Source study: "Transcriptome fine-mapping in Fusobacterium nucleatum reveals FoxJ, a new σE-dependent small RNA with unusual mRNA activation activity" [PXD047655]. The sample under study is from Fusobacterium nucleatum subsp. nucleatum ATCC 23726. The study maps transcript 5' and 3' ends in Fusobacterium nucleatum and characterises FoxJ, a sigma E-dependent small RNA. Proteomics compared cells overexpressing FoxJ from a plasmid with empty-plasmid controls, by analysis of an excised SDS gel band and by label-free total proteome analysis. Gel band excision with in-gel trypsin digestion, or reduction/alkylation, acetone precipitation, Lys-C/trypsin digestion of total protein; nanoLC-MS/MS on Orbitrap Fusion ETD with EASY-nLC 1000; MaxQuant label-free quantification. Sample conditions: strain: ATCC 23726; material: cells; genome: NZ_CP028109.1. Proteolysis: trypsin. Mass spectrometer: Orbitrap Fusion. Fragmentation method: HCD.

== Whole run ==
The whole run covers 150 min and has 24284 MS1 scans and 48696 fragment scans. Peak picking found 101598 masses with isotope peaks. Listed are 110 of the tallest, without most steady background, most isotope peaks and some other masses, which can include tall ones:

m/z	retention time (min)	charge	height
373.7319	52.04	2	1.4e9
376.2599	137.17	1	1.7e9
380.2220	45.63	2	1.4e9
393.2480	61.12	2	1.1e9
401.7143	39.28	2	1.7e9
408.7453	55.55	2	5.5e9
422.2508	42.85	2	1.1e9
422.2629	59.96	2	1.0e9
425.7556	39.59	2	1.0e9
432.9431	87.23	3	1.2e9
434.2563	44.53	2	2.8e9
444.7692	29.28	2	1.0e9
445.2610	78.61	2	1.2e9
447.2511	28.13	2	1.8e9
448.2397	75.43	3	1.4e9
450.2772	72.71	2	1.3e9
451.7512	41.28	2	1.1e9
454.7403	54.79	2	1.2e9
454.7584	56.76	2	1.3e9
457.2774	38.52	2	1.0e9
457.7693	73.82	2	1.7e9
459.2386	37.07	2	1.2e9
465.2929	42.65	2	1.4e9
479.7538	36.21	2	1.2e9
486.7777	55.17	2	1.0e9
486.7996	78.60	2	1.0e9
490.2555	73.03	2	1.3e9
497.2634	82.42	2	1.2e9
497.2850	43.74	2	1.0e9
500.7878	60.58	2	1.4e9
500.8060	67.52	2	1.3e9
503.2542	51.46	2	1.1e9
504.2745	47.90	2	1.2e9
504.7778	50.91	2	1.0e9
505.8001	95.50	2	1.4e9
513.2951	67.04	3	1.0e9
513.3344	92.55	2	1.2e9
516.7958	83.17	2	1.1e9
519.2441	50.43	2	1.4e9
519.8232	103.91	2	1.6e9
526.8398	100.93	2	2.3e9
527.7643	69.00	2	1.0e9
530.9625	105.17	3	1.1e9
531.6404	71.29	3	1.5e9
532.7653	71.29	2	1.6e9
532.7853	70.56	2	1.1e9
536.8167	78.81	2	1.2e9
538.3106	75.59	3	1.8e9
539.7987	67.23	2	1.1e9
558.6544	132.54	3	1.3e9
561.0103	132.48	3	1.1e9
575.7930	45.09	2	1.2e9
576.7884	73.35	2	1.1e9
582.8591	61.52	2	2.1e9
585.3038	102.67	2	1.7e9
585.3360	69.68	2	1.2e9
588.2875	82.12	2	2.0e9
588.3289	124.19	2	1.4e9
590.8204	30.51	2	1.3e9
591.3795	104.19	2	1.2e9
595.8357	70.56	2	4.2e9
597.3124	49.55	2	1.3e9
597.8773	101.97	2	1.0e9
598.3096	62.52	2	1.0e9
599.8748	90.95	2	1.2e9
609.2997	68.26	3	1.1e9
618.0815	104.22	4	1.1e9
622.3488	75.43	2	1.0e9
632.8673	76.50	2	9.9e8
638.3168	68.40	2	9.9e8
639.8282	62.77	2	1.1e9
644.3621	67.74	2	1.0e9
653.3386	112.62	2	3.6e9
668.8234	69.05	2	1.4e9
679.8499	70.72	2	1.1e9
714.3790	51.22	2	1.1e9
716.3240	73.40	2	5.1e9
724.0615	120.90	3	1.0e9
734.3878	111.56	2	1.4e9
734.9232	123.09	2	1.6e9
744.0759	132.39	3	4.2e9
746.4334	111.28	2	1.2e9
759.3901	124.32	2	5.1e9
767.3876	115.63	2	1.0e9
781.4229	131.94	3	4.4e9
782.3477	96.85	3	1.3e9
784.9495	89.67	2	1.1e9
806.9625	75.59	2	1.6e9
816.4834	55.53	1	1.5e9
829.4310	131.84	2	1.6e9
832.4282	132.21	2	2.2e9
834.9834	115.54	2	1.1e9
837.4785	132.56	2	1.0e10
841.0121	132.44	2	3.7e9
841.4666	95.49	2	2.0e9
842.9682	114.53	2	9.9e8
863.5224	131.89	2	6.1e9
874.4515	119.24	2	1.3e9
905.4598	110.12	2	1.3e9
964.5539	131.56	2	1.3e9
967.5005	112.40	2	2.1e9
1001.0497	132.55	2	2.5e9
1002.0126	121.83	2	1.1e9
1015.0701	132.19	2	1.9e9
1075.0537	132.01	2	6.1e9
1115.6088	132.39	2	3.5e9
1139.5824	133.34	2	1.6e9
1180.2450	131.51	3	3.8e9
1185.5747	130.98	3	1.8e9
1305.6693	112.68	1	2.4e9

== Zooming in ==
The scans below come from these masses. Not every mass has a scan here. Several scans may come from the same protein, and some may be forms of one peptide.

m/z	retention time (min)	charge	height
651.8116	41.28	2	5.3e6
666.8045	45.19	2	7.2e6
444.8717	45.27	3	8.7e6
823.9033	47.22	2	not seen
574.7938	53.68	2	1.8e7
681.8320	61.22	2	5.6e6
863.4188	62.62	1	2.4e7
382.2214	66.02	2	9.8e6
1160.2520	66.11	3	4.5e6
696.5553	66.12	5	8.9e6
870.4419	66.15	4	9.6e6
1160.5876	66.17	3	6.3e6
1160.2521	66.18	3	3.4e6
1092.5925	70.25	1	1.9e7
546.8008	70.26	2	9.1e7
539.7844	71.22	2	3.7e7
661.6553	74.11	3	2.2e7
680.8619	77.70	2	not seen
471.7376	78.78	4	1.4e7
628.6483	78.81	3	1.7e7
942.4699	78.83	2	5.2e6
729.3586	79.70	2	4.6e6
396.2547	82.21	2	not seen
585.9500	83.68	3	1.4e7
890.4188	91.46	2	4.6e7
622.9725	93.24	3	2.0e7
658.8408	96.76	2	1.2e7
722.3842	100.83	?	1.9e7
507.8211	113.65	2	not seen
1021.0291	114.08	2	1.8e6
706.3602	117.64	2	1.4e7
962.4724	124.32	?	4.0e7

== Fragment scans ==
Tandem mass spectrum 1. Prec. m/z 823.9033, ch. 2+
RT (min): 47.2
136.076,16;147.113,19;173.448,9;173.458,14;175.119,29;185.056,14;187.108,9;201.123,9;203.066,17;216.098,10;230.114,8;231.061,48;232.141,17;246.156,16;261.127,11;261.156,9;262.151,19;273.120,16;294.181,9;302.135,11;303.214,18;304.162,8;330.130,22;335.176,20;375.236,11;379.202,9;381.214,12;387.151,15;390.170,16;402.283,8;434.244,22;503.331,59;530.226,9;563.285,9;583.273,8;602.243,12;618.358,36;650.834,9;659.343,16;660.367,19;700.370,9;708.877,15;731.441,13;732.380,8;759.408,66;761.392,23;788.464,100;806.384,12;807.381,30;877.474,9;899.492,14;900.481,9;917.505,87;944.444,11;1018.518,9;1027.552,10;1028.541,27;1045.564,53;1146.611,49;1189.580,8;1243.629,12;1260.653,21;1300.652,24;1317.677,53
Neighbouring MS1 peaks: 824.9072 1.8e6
Likeliest peptide: DDVGNTQEGLDTVRK
Confidence: firm, 99%
Assigned peaks: y(1) = 147.113, TV internal = 201.123, a(2) = 203.066, NT internal = 216.098, TQ internal = 230.114, b(2) = 231.061, GNT internal = 273.120, a(3) = 302.135, y(2) = 303.214, b(3) = 330.130, b(4) = 387.151, y(3) = 402.283, y(4) = 503.331, b(6) = 602.243, y(5) = 618.358, y(12)-NH3^2 = 650.834, y(12)^2 = 659.343, y(13)-NH3^2 = 700.370, y(13)^2 = 708.877, y(6) = 731.441, y(7) = 788.464, y(8)-H2O = 899.492, y(8)-NH3 = 900.481, y(8) = 917.505, y(9)-H2O = 1027.552, y(9)-NH3 = 1028.541, y(9) = 1045.564, y(10) = 1146.611, y(11)-NH3 = 1243.629, y(11) = 1260.653, y(12)-NH3 = 1300.652, y(12) = 1317.677

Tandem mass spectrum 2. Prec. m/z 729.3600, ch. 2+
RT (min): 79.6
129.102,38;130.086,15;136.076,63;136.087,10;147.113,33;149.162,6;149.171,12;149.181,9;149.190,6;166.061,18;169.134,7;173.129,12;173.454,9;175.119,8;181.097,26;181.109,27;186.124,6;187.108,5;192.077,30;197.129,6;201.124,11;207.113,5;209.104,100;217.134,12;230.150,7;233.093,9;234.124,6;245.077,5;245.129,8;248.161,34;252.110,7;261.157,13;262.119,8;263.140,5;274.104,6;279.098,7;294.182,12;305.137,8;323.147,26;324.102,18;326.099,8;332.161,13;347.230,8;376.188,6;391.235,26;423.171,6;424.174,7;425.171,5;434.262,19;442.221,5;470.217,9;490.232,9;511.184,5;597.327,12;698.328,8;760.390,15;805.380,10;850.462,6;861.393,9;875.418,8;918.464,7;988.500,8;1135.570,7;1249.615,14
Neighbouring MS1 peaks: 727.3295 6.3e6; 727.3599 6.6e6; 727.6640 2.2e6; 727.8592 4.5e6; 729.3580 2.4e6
Likeliest peptide: AHNFLDYYSVTK
Confidence: firm, 99%
Assigned peaks: y(1)-H2O = 129.102, y(1)-NH3 = 130.086, immonium Y = 136.076, y(1) = 147.113, VT-CO internal = 173.129, a(2) = 181.109, SV internal = 187.108, VT internal = 201.124, b(2) = 209.104, y(2)-H2O = 230.150, NF-CO internal = 234.124, y(2) = 248.161, HN internal = 252.110, NF internal = 262.119, DY internal = 279.098, b(3)-H2O = 305.137, b(3) = 323.147, y(3) = 347.230, FLD internal = 376.188, y(4) = 434.262, a(4) = 442.221, b(4) = 470.217, NFLD internal = 490.232, y(5) = 597.327, b(6) = 698.328, y(6) = 760.390, b(7) = 861.393, y(7) = 875.418, y(8) = 988.500, y(9) = 1135.570, y(10) = 1249.615

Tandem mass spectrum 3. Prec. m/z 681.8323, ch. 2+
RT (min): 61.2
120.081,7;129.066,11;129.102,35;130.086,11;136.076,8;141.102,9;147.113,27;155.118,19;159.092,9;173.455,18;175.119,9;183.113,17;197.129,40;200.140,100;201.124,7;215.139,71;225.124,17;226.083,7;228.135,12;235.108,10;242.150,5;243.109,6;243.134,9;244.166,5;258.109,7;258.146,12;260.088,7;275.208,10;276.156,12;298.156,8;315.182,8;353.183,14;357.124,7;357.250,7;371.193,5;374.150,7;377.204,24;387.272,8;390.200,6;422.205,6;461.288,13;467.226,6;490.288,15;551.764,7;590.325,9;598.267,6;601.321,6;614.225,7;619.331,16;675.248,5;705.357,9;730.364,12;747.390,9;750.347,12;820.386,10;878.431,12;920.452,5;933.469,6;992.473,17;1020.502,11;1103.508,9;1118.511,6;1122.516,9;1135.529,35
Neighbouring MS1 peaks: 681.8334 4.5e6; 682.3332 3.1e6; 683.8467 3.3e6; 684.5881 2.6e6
Likeliest peptide: EIQNMQELTEK
Confidence: firm, 99%
Assigned peaks: y(1)-H2O = 129.102, y(1)-NH3 = 130.086, y(1) = 147.113, a(2) = 215.139, b(2)-H2O = 225.124, b(2) = 243.134, y(2)-H2O = 258.146, y(2) = 276.156, b(3)-H2O = 353.183, b(3) = 371.193, QNM internal = 374.150, y(3) = 377.204, b(4)-H2O = 467.226, y(4) = 490.288, y(9)-H2O^2 = 551.764, b(5)-H2O = 598.267, y(5)-H2O = 601.321, y(5) = 619.331, y(6)-NH3 = 730.364, y(6) = 747.390, y(7) = 878.431, y(8) = 992.473, y(9)-NH3 = 1103.508

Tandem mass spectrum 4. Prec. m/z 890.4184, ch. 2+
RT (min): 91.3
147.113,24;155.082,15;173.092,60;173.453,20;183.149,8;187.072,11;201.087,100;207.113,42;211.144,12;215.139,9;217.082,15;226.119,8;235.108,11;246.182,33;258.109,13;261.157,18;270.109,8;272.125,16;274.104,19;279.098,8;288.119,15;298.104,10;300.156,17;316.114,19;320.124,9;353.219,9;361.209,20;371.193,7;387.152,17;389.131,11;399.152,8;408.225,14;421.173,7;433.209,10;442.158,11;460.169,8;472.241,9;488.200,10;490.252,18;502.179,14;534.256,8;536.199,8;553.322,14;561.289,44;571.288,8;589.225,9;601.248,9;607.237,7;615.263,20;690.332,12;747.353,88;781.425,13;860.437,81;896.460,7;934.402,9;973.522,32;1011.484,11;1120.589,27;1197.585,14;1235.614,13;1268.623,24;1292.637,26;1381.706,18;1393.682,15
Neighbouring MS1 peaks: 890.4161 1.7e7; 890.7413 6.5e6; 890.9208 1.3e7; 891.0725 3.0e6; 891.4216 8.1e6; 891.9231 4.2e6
Likeliest peptide: AEADTGDFILGEAEDVK
Confidence: firm, 99%
Assigned peaks: y(1) = 147.113, a(2) = 173.092, AD internal = 187.072, b(2) = 201.087, DT internal = 217.082, y(2) = 246.182, GEA internal = 258.109, ADT-H2O internal = 270.109, b(3) = 272.125, DTG internal = 274.104, ADT internal = 288.119, EAD-H2O internal = 298.104, EAD internal = 316.114, GDF internal = 320.124, y(3) = 361.209, LGEA internal = 371.193, b(4) = 387.152, DTGD internal = 389.131, TGDF internal = 421.173, GDFI internal = 433.209, y(4)-H2O = 472.241, b(5) = 488.200, y(4) = 490.252, y(5) = 561.289, y(6) = 690.332, y(7) = 747.353, y(8) = 860.437, y(9) = 973.522, y(10) = 1120.589, y(11) = 1235.614, y(12) = 1292.637, y(13) = 1393.682
Probably mixed in: EIGVIASVDEVDAIGHR (2+, m/z 890.46): b(3) = 300.156, y(5) = 553.322, y(8) = 896.460, y(9) = 1011.484, y(11) = 1197.585, y(12) = 1268.623, y(13) = 1381.706

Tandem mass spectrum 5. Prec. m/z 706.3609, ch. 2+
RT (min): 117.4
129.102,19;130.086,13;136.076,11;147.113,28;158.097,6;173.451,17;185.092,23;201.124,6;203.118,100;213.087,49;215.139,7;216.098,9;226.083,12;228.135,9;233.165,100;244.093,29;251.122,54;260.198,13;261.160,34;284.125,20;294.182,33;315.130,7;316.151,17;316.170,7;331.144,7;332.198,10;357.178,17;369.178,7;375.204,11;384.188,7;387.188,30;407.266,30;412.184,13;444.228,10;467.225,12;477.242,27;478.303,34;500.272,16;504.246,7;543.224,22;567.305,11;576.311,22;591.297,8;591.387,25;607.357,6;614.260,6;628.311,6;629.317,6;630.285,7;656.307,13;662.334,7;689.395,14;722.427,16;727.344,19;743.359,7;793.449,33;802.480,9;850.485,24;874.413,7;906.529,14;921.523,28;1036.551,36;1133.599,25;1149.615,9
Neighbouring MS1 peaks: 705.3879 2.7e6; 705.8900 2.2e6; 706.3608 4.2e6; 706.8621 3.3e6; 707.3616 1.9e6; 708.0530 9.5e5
Likeliest peptide: FMPDAGAMIAFIK
Confidence: firm, 99%
Assigned peaks: y(1)-H2O = 129.102, y(1)-NH3 = 130.086, y(1) = 147.113, DAG internal = 244.093, a(2) = 251.122, y(2) = 260.198, PDA internal = 284.125, DAGA internal = 315.130, AMI internal = 316.170, AGAM internal = 331.144, IAF internal = 332.198, y(3) = 407.266, PDAGA internal = 412.184, y(4) = 478.303, PDAGAM internal = 543.224, y(11)^2 = 567.305, y(5) = 591.387, y(6) = 722.427, y(8) = 850.485, y(9) = 921.523, y(10) = 1036.551, y(11) = 1133.599
Probably mixed in: FLNEISDLAIFK (2+, m/z 705.39): b(2) = 261.160, y(2) = 294.182, b(3) = 375.204, b(4) = 504.246, y(7) = 793.449, y(8) = 906.529, y(10) = 1149.615

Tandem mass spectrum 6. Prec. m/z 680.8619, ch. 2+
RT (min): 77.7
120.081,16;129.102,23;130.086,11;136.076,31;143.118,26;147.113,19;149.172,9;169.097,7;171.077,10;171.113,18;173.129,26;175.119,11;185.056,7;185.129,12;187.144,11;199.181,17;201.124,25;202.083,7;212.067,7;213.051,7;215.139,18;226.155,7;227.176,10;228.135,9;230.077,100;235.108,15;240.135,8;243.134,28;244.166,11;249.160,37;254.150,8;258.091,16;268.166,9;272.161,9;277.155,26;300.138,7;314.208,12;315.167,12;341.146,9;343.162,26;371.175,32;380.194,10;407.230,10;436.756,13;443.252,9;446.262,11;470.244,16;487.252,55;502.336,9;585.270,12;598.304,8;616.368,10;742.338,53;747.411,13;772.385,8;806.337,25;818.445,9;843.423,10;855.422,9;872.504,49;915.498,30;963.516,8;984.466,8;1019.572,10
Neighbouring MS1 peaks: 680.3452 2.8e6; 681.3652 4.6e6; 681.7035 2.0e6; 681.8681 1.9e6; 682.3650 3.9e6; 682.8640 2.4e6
Likeliest peptide: GLTSSPAMAVDLAK
Confidence: firm, 99%
Assigned peaks: y(1)-H2O = 129.102, y(1)-NH3 = 130.086, a(2) = 143.118, y(1) = 147.113, b(2) = 171.113, y(2)-NH3 = 201.124, a(3) = 244.166, b(3)-H2O = 254.150, b(3) = 272.161, y(3)-NH3 = 314.208, y(4) = 446.262, y(6) = 616.368, y(7) = 747.411, y(8) = 818.445, y(9) = 915.498

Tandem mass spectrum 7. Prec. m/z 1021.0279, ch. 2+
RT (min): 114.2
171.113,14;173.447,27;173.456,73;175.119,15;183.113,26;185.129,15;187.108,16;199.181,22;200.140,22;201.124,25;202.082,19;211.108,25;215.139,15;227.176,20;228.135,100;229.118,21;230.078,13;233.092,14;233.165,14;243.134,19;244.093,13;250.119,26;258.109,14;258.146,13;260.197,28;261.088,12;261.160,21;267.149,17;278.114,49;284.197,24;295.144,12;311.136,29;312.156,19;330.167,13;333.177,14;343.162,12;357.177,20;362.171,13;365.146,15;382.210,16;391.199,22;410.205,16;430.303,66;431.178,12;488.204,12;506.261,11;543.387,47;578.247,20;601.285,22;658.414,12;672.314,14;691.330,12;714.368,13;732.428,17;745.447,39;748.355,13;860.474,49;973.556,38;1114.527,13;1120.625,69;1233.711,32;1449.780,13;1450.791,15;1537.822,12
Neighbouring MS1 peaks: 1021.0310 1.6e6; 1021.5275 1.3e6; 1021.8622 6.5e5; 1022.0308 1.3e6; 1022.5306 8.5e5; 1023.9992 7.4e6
Likeliest peptide: INYNSSEIFIDSDIGLLK
Confidence: firm, 99%
Assigned peaks: a(2) = 200.140, b(2)-NH3 = 211.108, b(2) = 228.135, y(2) = 260.197, IGL internal = 284.197, SEI-H2O internal = 312.156, SEI internal = 330.167, YNS internal = 365.146, b(3) = 391.199, y(4) = 430.303, IDSD internal = 431.178, y(5) = 543.387, y(6) = 658.414, y(7) = 745.447, y(8) = 860.474, y(9) = 973.556, y(10) = 1120.625, y(11) = 1233.711, y(13) = 1449.780, y(13) 13C = 1450.791

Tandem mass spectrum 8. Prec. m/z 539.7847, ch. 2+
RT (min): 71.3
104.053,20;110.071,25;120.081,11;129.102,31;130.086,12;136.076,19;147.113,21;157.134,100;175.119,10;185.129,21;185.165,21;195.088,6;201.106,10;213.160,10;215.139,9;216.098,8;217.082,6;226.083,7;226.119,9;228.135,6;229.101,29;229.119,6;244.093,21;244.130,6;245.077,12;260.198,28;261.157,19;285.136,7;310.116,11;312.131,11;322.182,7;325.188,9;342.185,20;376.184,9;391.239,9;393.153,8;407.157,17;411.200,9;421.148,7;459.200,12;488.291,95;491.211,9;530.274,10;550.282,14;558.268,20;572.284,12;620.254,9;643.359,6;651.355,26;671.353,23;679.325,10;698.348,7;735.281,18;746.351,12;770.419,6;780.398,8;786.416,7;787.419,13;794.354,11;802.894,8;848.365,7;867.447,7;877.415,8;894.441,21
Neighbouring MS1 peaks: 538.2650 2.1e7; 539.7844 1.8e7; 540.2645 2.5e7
Likeliest peptide: ALNEYPMLK
Confidence: firm, 99%
Assigned peaks: immonium M = 104.053, y(1)-H2O = 129.102, y(1)-NH3 = 130.086, immonium Y = 136.076, y(1) = 147.113, a(2) = 157.134, b(2) = 185.129, y(2) = 260.198, PML internal = 342.185, y(3) = 391.239, NEY internal = 407.157, y(4) = 488.291, y(5) = 651.355, y(6) = 780.398, y(7)-NH3 = 877.415, y(7) = 894.441
Probably mixed in: VSSHFLVLDEDDNK (3+, m/z 539.93): y(2) = 261.157, y(3) = 376.184, b(4) = 411.200, y(4) = 491.211, b(5) = 558.268, y(5) = 620.254, b(6) = 671.353, y(6) = 735.281, b(7) = 770.419, y(7) = 848.365

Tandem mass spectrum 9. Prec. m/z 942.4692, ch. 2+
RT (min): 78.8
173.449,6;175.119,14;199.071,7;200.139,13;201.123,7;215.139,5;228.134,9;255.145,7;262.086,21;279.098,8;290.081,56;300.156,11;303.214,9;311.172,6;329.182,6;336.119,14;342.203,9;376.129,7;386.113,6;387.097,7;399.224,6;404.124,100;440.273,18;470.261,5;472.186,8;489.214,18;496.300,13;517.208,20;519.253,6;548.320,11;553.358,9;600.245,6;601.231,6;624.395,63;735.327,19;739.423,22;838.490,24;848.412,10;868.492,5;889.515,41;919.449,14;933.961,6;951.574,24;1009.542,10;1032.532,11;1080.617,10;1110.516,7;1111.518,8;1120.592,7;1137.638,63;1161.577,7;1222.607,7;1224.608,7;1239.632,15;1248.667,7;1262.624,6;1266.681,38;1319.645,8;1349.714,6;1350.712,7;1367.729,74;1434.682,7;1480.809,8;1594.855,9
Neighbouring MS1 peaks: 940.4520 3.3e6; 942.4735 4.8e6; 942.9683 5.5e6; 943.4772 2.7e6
Likeliest peptide: C[+57.0215]ENITEGEIVDAIHRK
Confidence: firm, 99%
Assigned peaks: NI-CO internal = 200.139, IT internal = 215.139, NI internal = 228.134, a(2) = 262.086, b(2) = 290.081, GEI internal = 300.156, y(2) = 303.214, NIT-H2O internal = 311.172, NIT internal = 329.182, EIV internal = 342.203, a(3) = 376.129, b(3)-H2O = 386.113, b(3)-NH3 = 387.097, GEIV internal = 399.224, b(3) = 404.124, y(3) = 440.273, a(4) = 489.214, b(4) = 517.208, y(4) = 553.358, b(5)-H2O = 600.245, b(5)-NH3 = 601.231, y(5) = 624.395, y(6) = 739.423, y(7) = 838.490, prec-NH3^2 = 933.961, y(8) = 951.574, y(9) = 1080.617, y(10) = 1137.638, y(11)-H2O = 1248.667, y(11) = 1266.681, y(12)-H2O = 1349.714, y(12)-NH3 = 1350.712, y(12) = 1367.729, y(13) = 1480.809, y(14) = 1594.855

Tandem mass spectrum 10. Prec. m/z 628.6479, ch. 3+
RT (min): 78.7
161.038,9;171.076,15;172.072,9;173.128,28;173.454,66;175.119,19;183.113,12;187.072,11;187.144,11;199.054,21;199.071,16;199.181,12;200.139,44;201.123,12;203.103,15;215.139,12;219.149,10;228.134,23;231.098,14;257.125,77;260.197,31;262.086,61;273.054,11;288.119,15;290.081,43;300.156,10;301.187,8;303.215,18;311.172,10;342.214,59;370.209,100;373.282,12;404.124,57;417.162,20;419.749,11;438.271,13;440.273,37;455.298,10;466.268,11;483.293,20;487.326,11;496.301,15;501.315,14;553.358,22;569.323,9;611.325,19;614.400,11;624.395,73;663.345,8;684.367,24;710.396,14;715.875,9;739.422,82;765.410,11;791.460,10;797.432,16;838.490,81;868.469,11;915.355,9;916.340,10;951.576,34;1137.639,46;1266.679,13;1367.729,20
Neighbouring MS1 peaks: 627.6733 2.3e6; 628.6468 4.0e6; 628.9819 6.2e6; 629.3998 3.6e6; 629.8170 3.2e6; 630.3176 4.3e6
The same neutral mass as scan 9, in a different charge state and at about the same time. Recurring here: that scan's y(4), y(5), y(6), y(7), y(8), y(10), y(11) and y(12).
Likeliest peptide: C[+57.0215]ENITEGEIVDAIHRK
Confidence: firm, 99%
Assigned peaks: EG internal = 187.072, IT-CO internal = 187.144, NI-CO internal = 200.139, TE-CO internal = 203.103, IT internal = 215.139, NI internal = 228.134, TE internal = 231.098, a(2) = 262.086, TEG internal = 288.119, b(2) = 290.081, GEI internal = 300.156, y(2) = 303.215, b(3) = 404.124, TEGE internal = 417.162, y(7)^2 = 419.749, y(3) = 440.273, y(4) = 553.358, y(10)^2 = 569.323, y(5) = 624.395, y(12)^2 = 684.367, y(6) = 739.422, y(7) = 838.490, b(8)-H2O = 915.355, b(8)-NH3 = 916.340, y(8) = 951.576, y(10) = 1137.639, y(11) = 1266.679, y(12) = 1367.729

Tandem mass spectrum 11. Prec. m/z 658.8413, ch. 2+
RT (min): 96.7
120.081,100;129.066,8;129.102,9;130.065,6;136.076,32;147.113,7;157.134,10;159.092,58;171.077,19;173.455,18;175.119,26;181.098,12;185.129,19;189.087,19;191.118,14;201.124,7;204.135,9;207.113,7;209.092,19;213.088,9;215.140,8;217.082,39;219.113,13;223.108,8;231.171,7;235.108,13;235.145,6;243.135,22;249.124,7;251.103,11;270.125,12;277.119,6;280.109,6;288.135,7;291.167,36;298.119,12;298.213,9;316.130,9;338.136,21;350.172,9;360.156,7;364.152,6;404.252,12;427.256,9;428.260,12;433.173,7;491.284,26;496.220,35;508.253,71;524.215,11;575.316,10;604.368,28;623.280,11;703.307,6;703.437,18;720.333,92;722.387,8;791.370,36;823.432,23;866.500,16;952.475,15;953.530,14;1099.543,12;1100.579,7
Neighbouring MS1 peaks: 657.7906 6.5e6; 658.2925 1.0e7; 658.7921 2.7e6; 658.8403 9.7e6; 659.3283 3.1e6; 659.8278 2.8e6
Likeliest peptide: TDFSYVLSISGK
Confidence: firm, 99%
Assigned peaks: immonium F = 120.081, y(1)-H2O = 129.102, immonium Y = 136.076, y(1) = 147.113, a(2) = 189.087, y(2) = 204.135, b(2) = 217.082, y(3) = 291.167, SYV internal = 350.172, b(3) = 364.152, y(4) = 404.252, b(4)-H2O = 433.173, y(5) = 491.284, y(6) = 604.368, y(7) = 703.437, y(8) = 866.500, y(9) = 953.530

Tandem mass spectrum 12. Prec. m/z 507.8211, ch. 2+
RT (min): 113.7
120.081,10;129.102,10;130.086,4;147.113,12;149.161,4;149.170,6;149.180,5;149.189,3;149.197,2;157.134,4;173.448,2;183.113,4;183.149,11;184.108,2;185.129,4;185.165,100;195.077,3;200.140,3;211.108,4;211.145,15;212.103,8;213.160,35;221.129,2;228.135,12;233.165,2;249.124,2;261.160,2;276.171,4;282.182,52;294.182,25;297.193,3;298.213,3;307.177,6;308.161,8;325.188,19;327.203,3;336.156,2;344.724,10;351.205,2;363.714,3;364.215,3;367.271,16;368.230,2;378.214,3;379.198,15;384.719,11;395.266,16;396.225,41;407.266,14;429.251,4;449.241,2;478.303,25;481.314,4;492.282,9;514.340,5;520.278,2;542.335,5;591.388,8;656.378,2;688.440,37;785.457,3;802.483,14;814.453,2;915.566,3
Likeliest peptide: VLNPLAIFK
Confidence: firm, 99%
Assigned peaks: immonium F = 120.081, y(1)-H2O = 129.102, y(1)-NH3 = 130.086, y(1) = 147.113, LA-CO internal = 157.134, PL-CO internal = 183.149, NP-CO internal = 184.108, LA internal = 185.129, a(2) = 185.165, LN-CO internal = 200.140, PL internal = 211.145, NP internal = 212.103, b(2) = 213.160, LN internal = 228.135, IF-CO internal = 233.165, IF internal = 261.160, y(2)-H2O = 276.171, PLA internal = 282.182, y(2) = 294.182, LAI internal = 298.213, LNP internal = 325.188, b(3) = 327.203, y(6)^2 = 344.724, PLAI internal = 395.266, NPLA internal = 396.225, y(3) = 407.266, y(4) = 478.303, PLAIF internal = 542.335, y(5) = 591.388, y(6) = 688.440, y(7)-NH3 = 785.457, y(7) = 802.483, y(8) = 915.566

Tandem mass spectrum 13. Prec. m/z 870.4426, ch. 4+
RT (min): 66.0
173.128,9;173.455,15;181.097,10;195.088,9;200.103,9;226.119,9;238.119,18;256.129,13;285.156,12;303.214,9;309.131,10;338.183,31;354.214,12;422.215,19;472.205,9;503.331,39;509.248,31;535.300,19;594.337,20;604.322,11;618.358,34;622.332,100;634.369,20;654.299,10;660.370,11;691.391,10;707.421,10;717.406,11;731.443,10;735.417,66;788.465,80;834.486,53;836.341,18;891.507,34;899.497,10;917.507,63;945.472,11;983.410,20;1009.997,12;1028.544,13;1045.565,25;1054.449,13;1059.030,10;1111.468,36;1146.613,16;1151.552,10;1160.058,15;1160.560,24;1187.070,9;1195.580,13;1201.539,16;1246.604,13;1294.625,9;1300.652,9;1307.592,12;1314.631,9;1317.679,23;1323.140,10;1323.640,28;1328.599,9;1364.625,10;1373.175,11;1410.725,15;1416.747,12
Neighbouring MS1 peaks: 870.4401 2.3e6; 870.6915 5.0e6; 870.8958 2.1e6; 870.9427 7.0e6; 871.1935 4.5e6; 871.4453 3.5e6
Relative to scan 1, the neutral mass is about 1831.95 Da heavier. Recurring here: scan 1's y(4), y(5), y(6), y(7), y(8), y(9), y(10) and y(12).
Likeliest peptide: TVHGNIIVGPTASDVENKDDVGNTQEGLDTVRK
Confidence: firm, 99%
Assigned peaks: a(2) = 173.128, HG internal = 195.088, GPT-H2O internal = 238.119, GPT internal = 256.129, GNI internal = 285.156, y(2) = 303.214, HGN internal = 309.131, b(3) = 338.183, HGNI internal = 422.215, PTASD internal = 472.205, y(4) = 503.331, b(5) = 509.248, a(6) = 594.337, b(6)-H2O = 604.322, y(5) = 618.358, b(6) = 622.332, a(7) = 707.421, b(7)-H2O = 717.406, y(6) = 731.443, b(7) = 735.417, y(7) = 788.465, b(8) = 834.486, b(9) = 891.507, y(8)-H2O = 899.497, y(8) = 917.507, y(9)-NH3 = 1028.544, y(9) = 1045.565, y(19)^2 = 1059.030, y(10) = 1146.613, y(21)-NH3^2 = 1151.552, y(21)^2 = 1160.058, y(21)^2 13C = 1160.560, y(22)-NH3^2 = 1187.070, y(22)^2 = 1195.580, y(24)^2 = 1294.625, y(12)-NH3 = 1300.652, y(25)-NH3^2 = 1314.631, y(12) = 1317.679, y(25)^2 = 1323.140, y(25)^2 13C = 1323.640, y(13) = 1416.747

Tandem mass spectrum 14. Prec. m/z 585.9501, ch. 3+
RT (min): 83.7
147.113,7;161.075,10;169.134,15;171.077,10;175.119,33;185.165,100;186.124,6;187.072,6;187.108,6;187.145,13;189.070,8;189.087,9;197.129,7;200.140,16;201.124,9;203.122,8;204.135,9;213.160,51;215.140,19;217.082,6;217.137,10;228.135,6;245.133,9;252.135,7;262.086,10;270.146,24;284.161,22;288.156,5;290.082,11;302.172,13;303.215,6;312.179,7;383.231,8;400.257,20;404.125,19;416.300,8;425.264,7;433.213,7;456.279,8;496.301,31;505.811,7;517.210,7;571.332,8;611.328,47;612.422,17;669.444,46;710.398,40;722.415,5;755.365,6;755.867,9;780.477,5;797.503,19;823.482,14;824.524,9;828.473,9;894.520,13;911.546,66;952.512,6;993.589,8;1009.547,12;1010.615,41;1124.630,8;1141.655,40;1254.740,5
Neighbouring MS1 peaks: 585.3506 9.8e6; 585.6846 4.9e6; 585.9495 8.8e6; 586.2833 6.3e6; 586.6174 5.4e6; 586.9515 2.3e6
Relative to scan 10, this peptide measures about 128.09 Da lighter. The peaks in common include that scan's b(2) and b(3). Shifted by that mass: scan 10's y(2) to 175.119 (y(1) here), y(3) to 312.179 (y(2) here), y(4) to 425.264 (y(3) here), y(5) to 496.301 (y(4) here), y(6) to 611.328 (y(5) here).
Likeliest peptide: C[+57.0215]ENITEGEIVDAIHR
Confidence: firm, 99%
Assigned peaks: y(1) = 175.119, a(2) = 262.086, b(2) = 290.082, y(2) = 312.179, b(3) = 404.125, y(3) = 425.264, y(4) = 496.301, b(4) = 517.210, y(5) = 611.328, y(6) = 710.398, y(7) = 823.482, y(9) = 1009.547
Probably mixed in: LVVSTIMVNQGPVLKR (3+, m/z 585.35): b(2) = 213.160, y(2) = 303.215, y(3) = 416.300, y(5) = 612.422, y(6) = 669.444, y(7) = 797.503, y(8) = 911.546, y(9) = 1010.615, y(10) = 1141.655, y(11) = 1254.740

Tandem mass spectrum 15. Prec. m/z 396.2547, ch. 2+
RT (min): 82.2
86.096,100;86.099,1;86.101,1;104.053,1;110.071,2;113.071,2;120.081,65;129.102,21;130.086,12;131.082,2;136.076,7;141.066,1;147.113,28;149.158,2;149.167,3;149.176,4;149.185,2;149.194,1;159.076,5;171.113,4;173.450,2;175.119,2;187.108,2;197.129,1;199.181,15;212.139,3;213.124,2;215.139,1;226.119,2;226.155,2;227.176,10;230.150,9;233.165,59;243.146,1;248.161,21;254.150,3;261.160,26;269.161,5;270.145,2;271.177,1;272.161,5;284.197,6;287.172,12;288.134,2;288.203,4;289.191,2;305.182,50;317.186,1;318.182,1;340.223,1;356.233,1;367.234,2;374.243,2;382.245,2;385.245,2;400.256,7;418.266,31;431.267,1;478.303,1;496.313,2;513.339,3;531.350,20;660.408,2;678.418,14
Likeliest peptide: IFLLGTK
Confidence: firm, 99%
Assigned peaks: immonium L/I = 86.096, immonium F = 120.081, y(1)-H2O = 129.102, y(1)-NH3 = 130.086, GT-CO internal = 131.082, GT-H2O internal = 141.066, y(1) = 147.113, GT internal = 159.076, LG internal = 171.113, LL-CO internal = 199.181, LL internal = 227.176, y(2)-H2O = 230.150, a(2) = 233.165, b(2)-H2O = 243.146, y(2) = 248.161, LGT-H2O internal = 254.150, b(2) = 261.160, LGT internal = 272.161, LLG internal = 284.197, y(3)-H2O = 287.172, y(3) = 305.182, b(3)-H2O = 356.233, b(3) = 374.243, LLGT internal = 385.245, y(4)-H2O = 400.256, y(4) = 418.266, FLLG internal = 431.267, y(5)-H2O = 513.339, y(5) = 531.350, y(6)-H2O = 660.408, y(6) = 678.418

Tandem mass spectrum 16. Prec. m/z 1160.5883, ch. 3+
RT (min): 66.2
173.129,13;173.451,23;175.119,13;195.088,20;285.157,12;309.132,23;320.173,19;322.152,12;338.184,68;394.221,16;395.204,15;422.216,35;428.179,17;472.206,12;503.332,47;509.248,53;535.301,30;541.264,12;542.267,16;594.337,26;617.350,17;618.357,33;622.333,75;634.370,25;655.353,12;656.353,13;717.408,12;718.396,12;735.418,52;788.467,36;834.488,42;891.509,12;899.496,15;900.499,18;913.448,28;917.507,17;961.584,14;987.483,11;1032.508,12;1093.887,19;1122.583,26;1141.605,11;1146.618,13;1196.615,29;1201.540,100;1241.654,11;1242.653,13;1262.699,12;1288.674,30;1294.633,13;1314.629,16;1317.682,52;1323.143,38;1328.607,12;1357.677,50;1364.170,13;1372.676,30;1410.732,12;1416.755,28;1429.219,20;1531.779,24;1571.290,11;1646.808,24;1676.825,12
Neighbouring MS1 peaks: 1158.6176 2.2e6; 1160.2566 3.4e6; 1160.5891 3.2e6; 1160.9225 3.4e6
Likeliest peptide: TVHGNIIVGPTASDVENKDDVGNTQEGLDTVRK picked at isotope +1
Confidence: good, 90%
Assigned peaks: a(2) = 173.129, HG internal = 195.088, GNI internal = 285.157, HGN internal = 309.132, b(3)-H2O = 320.173, b(3) = 338.184, b(4) = 395.204, HGNI internal = 422.216, PTASD internal = 472.206, y(4) = 503.332, b(5) = 509.248, a(6) = 594.337, y(5) = 618.357, b(6) = 622.333, b(7)-H2O = 717.408, b(7)-NH3 = 718.396, b(7) = 735.418, y(7) = 788.467, b(8) = 834.488, b(9) = 891.509, y(8)-H2O = 899.496, y(8)-H2O 13C = 900.499, y(8) = 917.507, y(10) = 1146.618, y(11)-H2O = 1242.653, y(24)^2 = 1294.633, y(25)-NH3^2 = 1314.629, y(12) = 1317.682, y(25)^2 = 1323.143, y(26)-NH3^2 = 1364.170, y(26)^2 = 1372.676, y(13) = 1416.755, y(27)^2 = 1429.219, y(14) = 1531.779, y(30)^2 = 1571.290, y(15) = 1646.808

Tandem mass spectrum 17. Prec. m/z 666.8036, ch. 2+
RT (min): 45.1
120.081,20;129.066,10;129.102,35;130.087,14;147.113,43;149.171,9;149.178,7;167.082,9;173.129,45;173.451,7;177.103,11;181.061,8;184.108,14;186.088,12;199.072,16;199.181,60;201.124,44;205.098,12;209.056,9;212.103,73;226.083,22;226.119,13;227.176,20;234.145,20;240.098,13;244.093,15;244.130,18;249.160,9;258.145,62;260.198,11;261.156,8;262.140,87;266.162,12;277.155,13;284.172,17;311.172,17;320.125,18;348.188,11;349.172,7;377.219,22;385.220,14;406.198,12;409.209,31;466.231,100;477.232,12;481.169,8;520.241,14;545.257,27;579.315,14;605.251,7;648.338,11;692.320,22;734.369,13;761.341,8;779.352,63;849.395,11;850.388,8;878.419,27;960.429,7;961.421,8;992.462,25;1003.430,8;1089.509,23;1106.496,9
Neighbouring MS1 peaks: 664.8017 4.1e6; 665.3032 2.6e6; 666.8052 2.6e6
Likeliest peptide: ENPNVSFC[+57.0215]THK
Confidence: firm, 99%
Assigned peaks: immonium F = 120.081, y(1)-H2O = 129.102, y(1)-NH3 = 130.087, y(1) = 147.113, b(2)-H2O = 226.083, b(2) = 244.093, y(2)-H2O = 266.162, y(2) = 284.172, PNV internal = 311.172, y(3) = 385.220, y(4) = 545.257, y(5) = 692.320, y(6)-H2O = 761.341, y(6) = 779.352, y(7) = 878.419, y(8) = 992.462, y(9) = 1089.509

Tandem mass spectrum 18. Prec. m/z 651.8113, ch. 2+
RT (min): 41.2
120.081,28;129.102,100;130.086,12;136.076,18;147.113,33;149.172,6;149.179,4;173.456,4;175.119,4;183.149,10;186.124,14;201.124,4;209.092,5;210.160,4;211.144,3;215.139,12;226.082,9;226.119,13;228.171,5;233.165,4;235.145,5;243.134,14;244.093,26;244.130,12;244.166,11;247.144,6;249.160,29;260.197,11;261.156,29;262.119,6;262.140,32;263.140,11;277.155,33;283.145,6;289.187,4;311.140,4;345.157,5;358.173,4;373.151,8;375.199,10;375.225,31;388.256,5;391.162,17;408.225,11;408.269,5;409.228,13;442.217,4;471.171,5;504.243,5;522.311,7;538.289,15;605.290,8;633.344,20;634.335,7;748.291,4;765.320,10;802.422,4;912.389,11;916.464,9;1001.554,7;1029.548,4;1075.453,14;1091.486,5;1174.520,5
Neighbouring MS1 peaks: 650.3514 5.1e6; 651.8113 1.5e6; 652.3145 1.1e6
Likeliest peptide: KVYFC[+57.0215]TENNK
Confidence: firm, 99%
Assigned peaks: immonium F = 120.081, y(1)-H2O = 129.102, y(1)-NH3 = 130.086, immonium Y = 136.076, y(1) = 147.113, b(2)-H2O = 210.160, b(2)-NH3 = 211.144, b(2) = 228.171, y(2)-NH3 = 244.130, y(2) = 261.156, y(3)-NH3 = 358.173, y(3) = 375.199, YFC[+57.0215] internal = 471.171, y(4) = 504.243, y(5) = 605.290, y(6)-NH3 = 748.291, y(6) = 765.320, y(7) = 912.389, y(8) = 1075.453, y(9) = 1174.520

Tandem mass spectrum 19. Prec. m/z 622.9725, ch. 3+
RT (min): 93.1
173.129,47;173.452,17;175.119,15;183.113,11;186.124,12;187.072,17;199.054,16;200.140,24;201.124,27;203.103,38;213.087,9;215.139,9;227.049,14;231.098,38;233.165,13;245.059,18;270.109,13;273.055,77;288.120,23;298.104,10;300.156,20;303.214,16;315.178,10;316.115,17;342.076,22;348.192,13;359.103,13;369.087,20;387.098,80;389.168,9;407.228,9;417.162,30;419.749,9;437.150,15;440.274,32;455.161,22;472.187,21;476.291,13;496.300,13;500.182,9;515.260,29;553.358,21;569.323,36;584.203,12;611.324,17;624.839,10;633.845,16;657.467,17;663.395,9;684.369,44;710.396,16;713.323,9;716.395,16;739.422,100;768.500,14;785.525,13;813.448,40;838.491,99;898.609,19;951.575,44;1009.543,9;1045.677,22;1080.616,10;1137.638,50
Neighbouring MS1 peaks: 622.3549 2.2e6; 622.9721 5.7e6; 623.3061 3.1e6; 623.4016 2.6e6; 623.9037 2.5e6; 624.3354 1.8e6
Compared with scan 10, the neutral mass is about 17.03 Da lighter. The peaks in common include that scan's y(4), y(6), y(7), y(7)^2, y(8), y(10), y(10)^2 and y(12)^2. Shifted by that mass: scan 10's b(2) to 273.055, b(3) to 387.098.
Likeliest peptide: C[+39.9949]ENITEGEIVDAIHRK
Confidence: fair, 75%
Assigned peaks: EG internal = 187.072, TE-CO internal = 203.103, TE-H2O internal = 213.087, IT internal = 215.139, TE internal = 231.098, a(2) = 245.059, TEG-H2O internal = 270.109, b(2) = 273.055, TEG internal = 288.120, EGE-H2O internal = 298.104, GEI internal = 300.156, y(2) = 303.214, EGE internal = 316.115, a(3) = 359.103, b(3)-H2O = 369.087, b(3) = 387.098, TEGE internal = 417.162, y(7)^2 = 419.749, y(3) = 440.274, a(4) = 472.187, y(8)^2 = 476.291, b(4) = 500.182, y(4) = 553.358, y(10)^2 = 569.323, b(5)-NH3 = 584.203, y(11)-H2O^2 = 624.839, y(11)^2 = 633.845, y(12)^2 = 684.369, y(6) = 739.422, y(7) = 838.491, y(8) = 951.575, y(9) = 1080.616, y(10) = 1137.638

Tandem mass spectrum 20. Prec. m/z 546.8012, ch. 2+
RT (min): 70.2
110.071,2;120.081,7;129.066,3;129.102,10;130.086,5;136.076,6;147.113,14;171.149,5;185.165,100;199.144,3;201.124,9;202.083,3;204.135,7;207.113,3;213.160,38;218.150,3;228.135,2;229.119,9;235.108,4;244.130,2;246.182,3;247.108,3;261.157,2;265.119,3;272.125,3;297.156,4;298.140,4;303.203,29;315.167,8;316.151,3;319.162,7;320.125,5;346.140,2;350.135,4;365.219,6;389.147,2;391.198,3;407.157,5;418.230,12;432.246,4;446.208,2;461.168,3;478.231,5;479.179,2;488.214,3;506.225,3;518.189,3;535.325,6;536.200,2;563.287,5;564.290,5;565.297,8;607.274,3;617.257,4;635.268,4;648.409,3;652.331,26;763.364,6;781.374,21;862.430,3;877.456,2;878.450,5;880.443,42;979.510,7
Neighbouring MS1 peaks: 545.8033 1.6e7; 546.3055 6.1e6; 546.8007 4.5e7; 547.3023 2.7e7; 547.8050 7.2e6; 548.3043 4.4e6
Likeliest peptide: IVVESFDGVK
Confidence: firm, 99%
Assigned peaks: immonium F = 120.081, y(1)-H2O = 129.102, y(1)-NH3 = 130.086, y(1) = 147.113, VV-CO internal = 171.149, a(2) = 185.165, VV internal = 199.144, VE-CO internal = 201.124, SF-CO internal = 207.113, b(2) = 213.160, VE internal = 229.119, SF internal = 235.108, y(2) = 246.182, DGV internal = 272.125, VES-H2O internal = 298.140, y(3) = 303.203, VES internal = 316.151, FDG internal = 320.125, SFD internal = 350.135, SFDG internal = 407.157, y(4) = 418.230, ESFD internal = 479.179, y(5) = 565.297, y(6) = 652.331, y(7)-H2O = 763.364, y(7) = 781.374, y(8)-H2O = 862.430, y(8) = 880.443, y(9) = 979.510

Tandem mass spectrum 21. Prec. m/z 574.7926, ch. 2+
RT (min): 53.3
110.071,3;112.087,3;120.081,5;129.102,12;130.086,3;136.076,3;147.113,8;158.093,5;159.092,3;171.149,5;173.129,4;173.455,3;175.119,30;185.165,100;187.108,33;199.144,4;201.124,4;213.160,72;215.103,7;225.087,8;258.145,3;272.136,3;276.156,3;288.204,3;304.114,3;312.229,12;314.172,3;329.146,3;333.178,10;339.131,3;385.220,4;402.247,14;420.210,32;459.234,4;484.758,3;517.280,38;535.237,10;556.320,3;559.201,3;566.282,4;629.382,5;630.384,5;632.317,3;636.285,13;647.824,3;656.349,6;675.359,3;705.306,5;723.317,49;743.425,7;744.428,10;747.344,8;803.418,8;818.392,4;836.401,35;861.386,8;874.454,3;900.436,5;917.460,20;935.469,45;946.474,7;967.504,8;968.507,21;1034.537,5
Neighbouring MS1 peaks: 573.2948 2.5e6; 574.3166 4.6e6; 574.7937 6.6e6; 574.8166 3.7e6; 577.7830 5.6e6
Likeliest peptide: DVNFRDNIR
Confidence: firm, 99%
Assigned peaks: immonium R-NH3 = 112.087, immonium F = 120.081, y(1)-NH3 = 158.093, y(1) = 175.119, a(2) = 187.108, b(2) = 215.103, y(2) = 288.204, b(3) = 329.146, y(3)-NH3 = 385.220, y(3) = 402.247, y(7)-NH3^2 = 459.234, prec-NH3^2 = 566.282, b(5) = 632.317, y(5)-NH3 = 656.349, b(6) = 747.344, y(6)-NH3 = 803.418, b(7) = 861.386, y(7)-NH3 = 917.460
Probably mixed in: IVVLSTDSGEK (2+, m/z 574.31): y(1) = 147.113, b(2) = 213.160, y(2) = 276.156, b(3) = 312.229, y(3) = 333.178, y(4) = 420.210, y(5) = 535.237, y(6) = 636.285, y(7) = 723.317, y(8) = 836.401, y(9) = 935.469, y(10) = 1034.537

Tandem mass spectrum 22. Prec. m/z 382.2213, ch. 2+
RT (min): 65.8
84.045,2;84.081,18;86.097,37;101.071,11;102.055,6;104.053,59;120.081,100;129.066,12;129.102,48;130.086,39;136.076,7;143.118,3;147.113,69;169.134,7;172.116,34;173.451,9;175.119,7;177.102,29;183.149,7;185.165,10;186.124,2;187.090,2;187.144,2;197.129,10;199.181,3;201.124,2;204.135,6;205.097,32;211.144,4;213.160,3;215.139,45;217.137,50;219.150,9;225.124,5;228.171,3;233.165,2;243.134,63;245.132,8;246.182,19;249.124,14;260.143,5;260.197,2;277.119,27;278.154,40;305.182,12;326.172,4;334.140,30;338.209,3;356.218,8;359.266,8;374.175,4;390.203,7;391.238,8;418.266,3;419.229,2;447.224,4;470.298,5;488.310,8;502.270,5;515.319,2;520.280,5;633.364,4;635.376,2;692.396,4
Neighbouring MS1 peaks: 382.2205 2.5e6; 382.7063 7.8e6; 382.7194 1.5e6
Likeliest peptide: AGFELVK
Confidence: firm, 99%
Assigned peaks: immonium E-H2O = 84.045, immonium K-NH3 = 84.081, immonium L/I = 86.097, a(2) = 101.071, immonium E = 102.055, immonium F = 120.081, b(2) = 129.066, y(1)-H2O = 129.102, y(1)-NH3 = 130.086, y(1) = 147.113, y(2)-H2O = 228.171, y(2) = 246.182, GFE internal = 334.140, y(3) = 359.266, FEL internal = 390.203, GFEL internal = 447.224, y(4)-H2O = 470.298, y(4) = 488.310, y(5) = 635.376, y(6) = 692.396

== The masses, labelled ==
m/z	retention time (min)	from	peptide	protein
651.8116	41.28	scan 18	KVYFC[+57.0215]TENNK	pdxH3
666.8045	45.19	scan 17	ENPNVSFC[+57.0215]THK	pdxH3
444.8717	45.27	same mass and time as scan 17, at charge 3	ENPNVSFC[+57.0215]THK	pdxH3
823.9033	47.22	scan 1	DDVGNTQEGLDTVRK	glpO
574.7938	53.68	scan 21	DVNFRDNIR	glpO
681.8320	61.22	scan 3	EIQNMQELTEK	histidine kinase (D5RB55)
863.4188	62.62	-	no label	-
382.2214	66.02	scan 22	AGFELVK	Putative HAD hydrolase, TIGR01457 family (D5RB50)
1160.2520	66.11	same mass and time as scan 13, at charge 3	TVHGNIIVGPTASDVENKDDVGNTQEGLDTVRK	glpO
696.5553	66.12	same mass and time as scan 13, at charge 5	TVHGNIIVGPTASDVENKDDVGNTQEGLDTVRK	glpO
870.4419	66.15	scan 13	TVHGNIIVGPTASDVENKDDVGNTQEGLDTVRK	glpO
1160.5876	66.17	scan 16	TVHGNIIVGPTASDVENKDDVGNTQEGLDTVRK picked at isotope +1	glpO
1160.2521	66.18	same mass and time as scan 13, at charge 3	TVHGNIIVGPTASDVENKDDVGNTQEGLDTVRK	glpO
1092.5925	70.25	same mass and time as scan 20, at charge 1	IVVESFDGVK	glpO
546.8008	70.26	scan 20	IVVESFDGVK	glpO
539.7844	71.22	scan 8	ALNEYPMLK	pdxH3
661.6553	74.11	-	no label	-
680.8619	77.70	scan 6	GLTSSPAMAVDLAK	glpO
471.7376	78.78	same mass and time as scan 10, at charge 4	C[+57.0215]ENITEGEIVDAIHRK	glpO
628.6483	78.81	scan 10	C[+57.0215]ENITEGEIVDAIHRK	glpO
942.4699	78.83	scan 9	C[+57.0215]ENITEGEIVDAIHRK	glpO
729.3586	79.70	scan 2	AHNFLDYYSVTK	histidine kinase (D5RB55)
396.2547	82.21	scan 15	IFLLGTK	Putative HAD hydrolase, TIGR01457 family (D5RB50)
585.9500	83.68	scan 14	C[+57.0215]ENITEGEIVDAIHR	glpO
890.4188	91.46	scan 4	AEADTGDFILGEAEDVK	glpO
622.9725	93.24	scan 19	C[+39.9949]ENITEGEIVDAIHRK (uncertain)	glpO, if the peptide is right
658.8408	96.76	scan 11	TDFSYVLSISGK	pdxH3
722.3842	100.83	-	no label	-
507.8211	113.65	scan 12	VLNPLAIFK	N-acetyltransferase domain-containing protein (D5RAE1)
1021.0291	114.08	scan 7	INYNSSEIFIDSDIGLLK	histidine kinase (D5RB55)
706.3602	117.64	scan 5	FMPDAGAMIAFIK	Putative HAD hydrolase, TIGR01457 family (D5RB50)
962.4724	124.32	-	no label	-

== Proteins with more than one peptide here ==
- Scans 1, 4, 6, 9, 10, 13, 14, 16, 20 and 21: 8 peptides of FAD dependent oxidoreductase (glpO, D5RC44). These scans cover residues 279-311, 319-327, 334-350, 362-385 and 424-439 of its 498 residues. Scan 19 may belong here too.
- Scans 2, 3 and 7: 3 peptides of histidine kinase (HMPREF0397_0440, D5RB55). These scans cover residues 105-116, 268-278 and 317-334 of its 434 residues.
- Scans 5, 15 and 22: 3 peptides of Putative HAD hydrolase, TIGR01457 family (HMPREF0397_0435, D5RB50). These scans cover residues 103-109, 118-124 and 175-187 of its 275 residues.
- Scans 8, 11, 17 and 18: 4 peptides of Pyridoxamine 5'-phosphate oxidase family protein (pdxH3, D5RBV9). These scans cover residues 38-47, 55-77 and 90-98 of its 133 residues.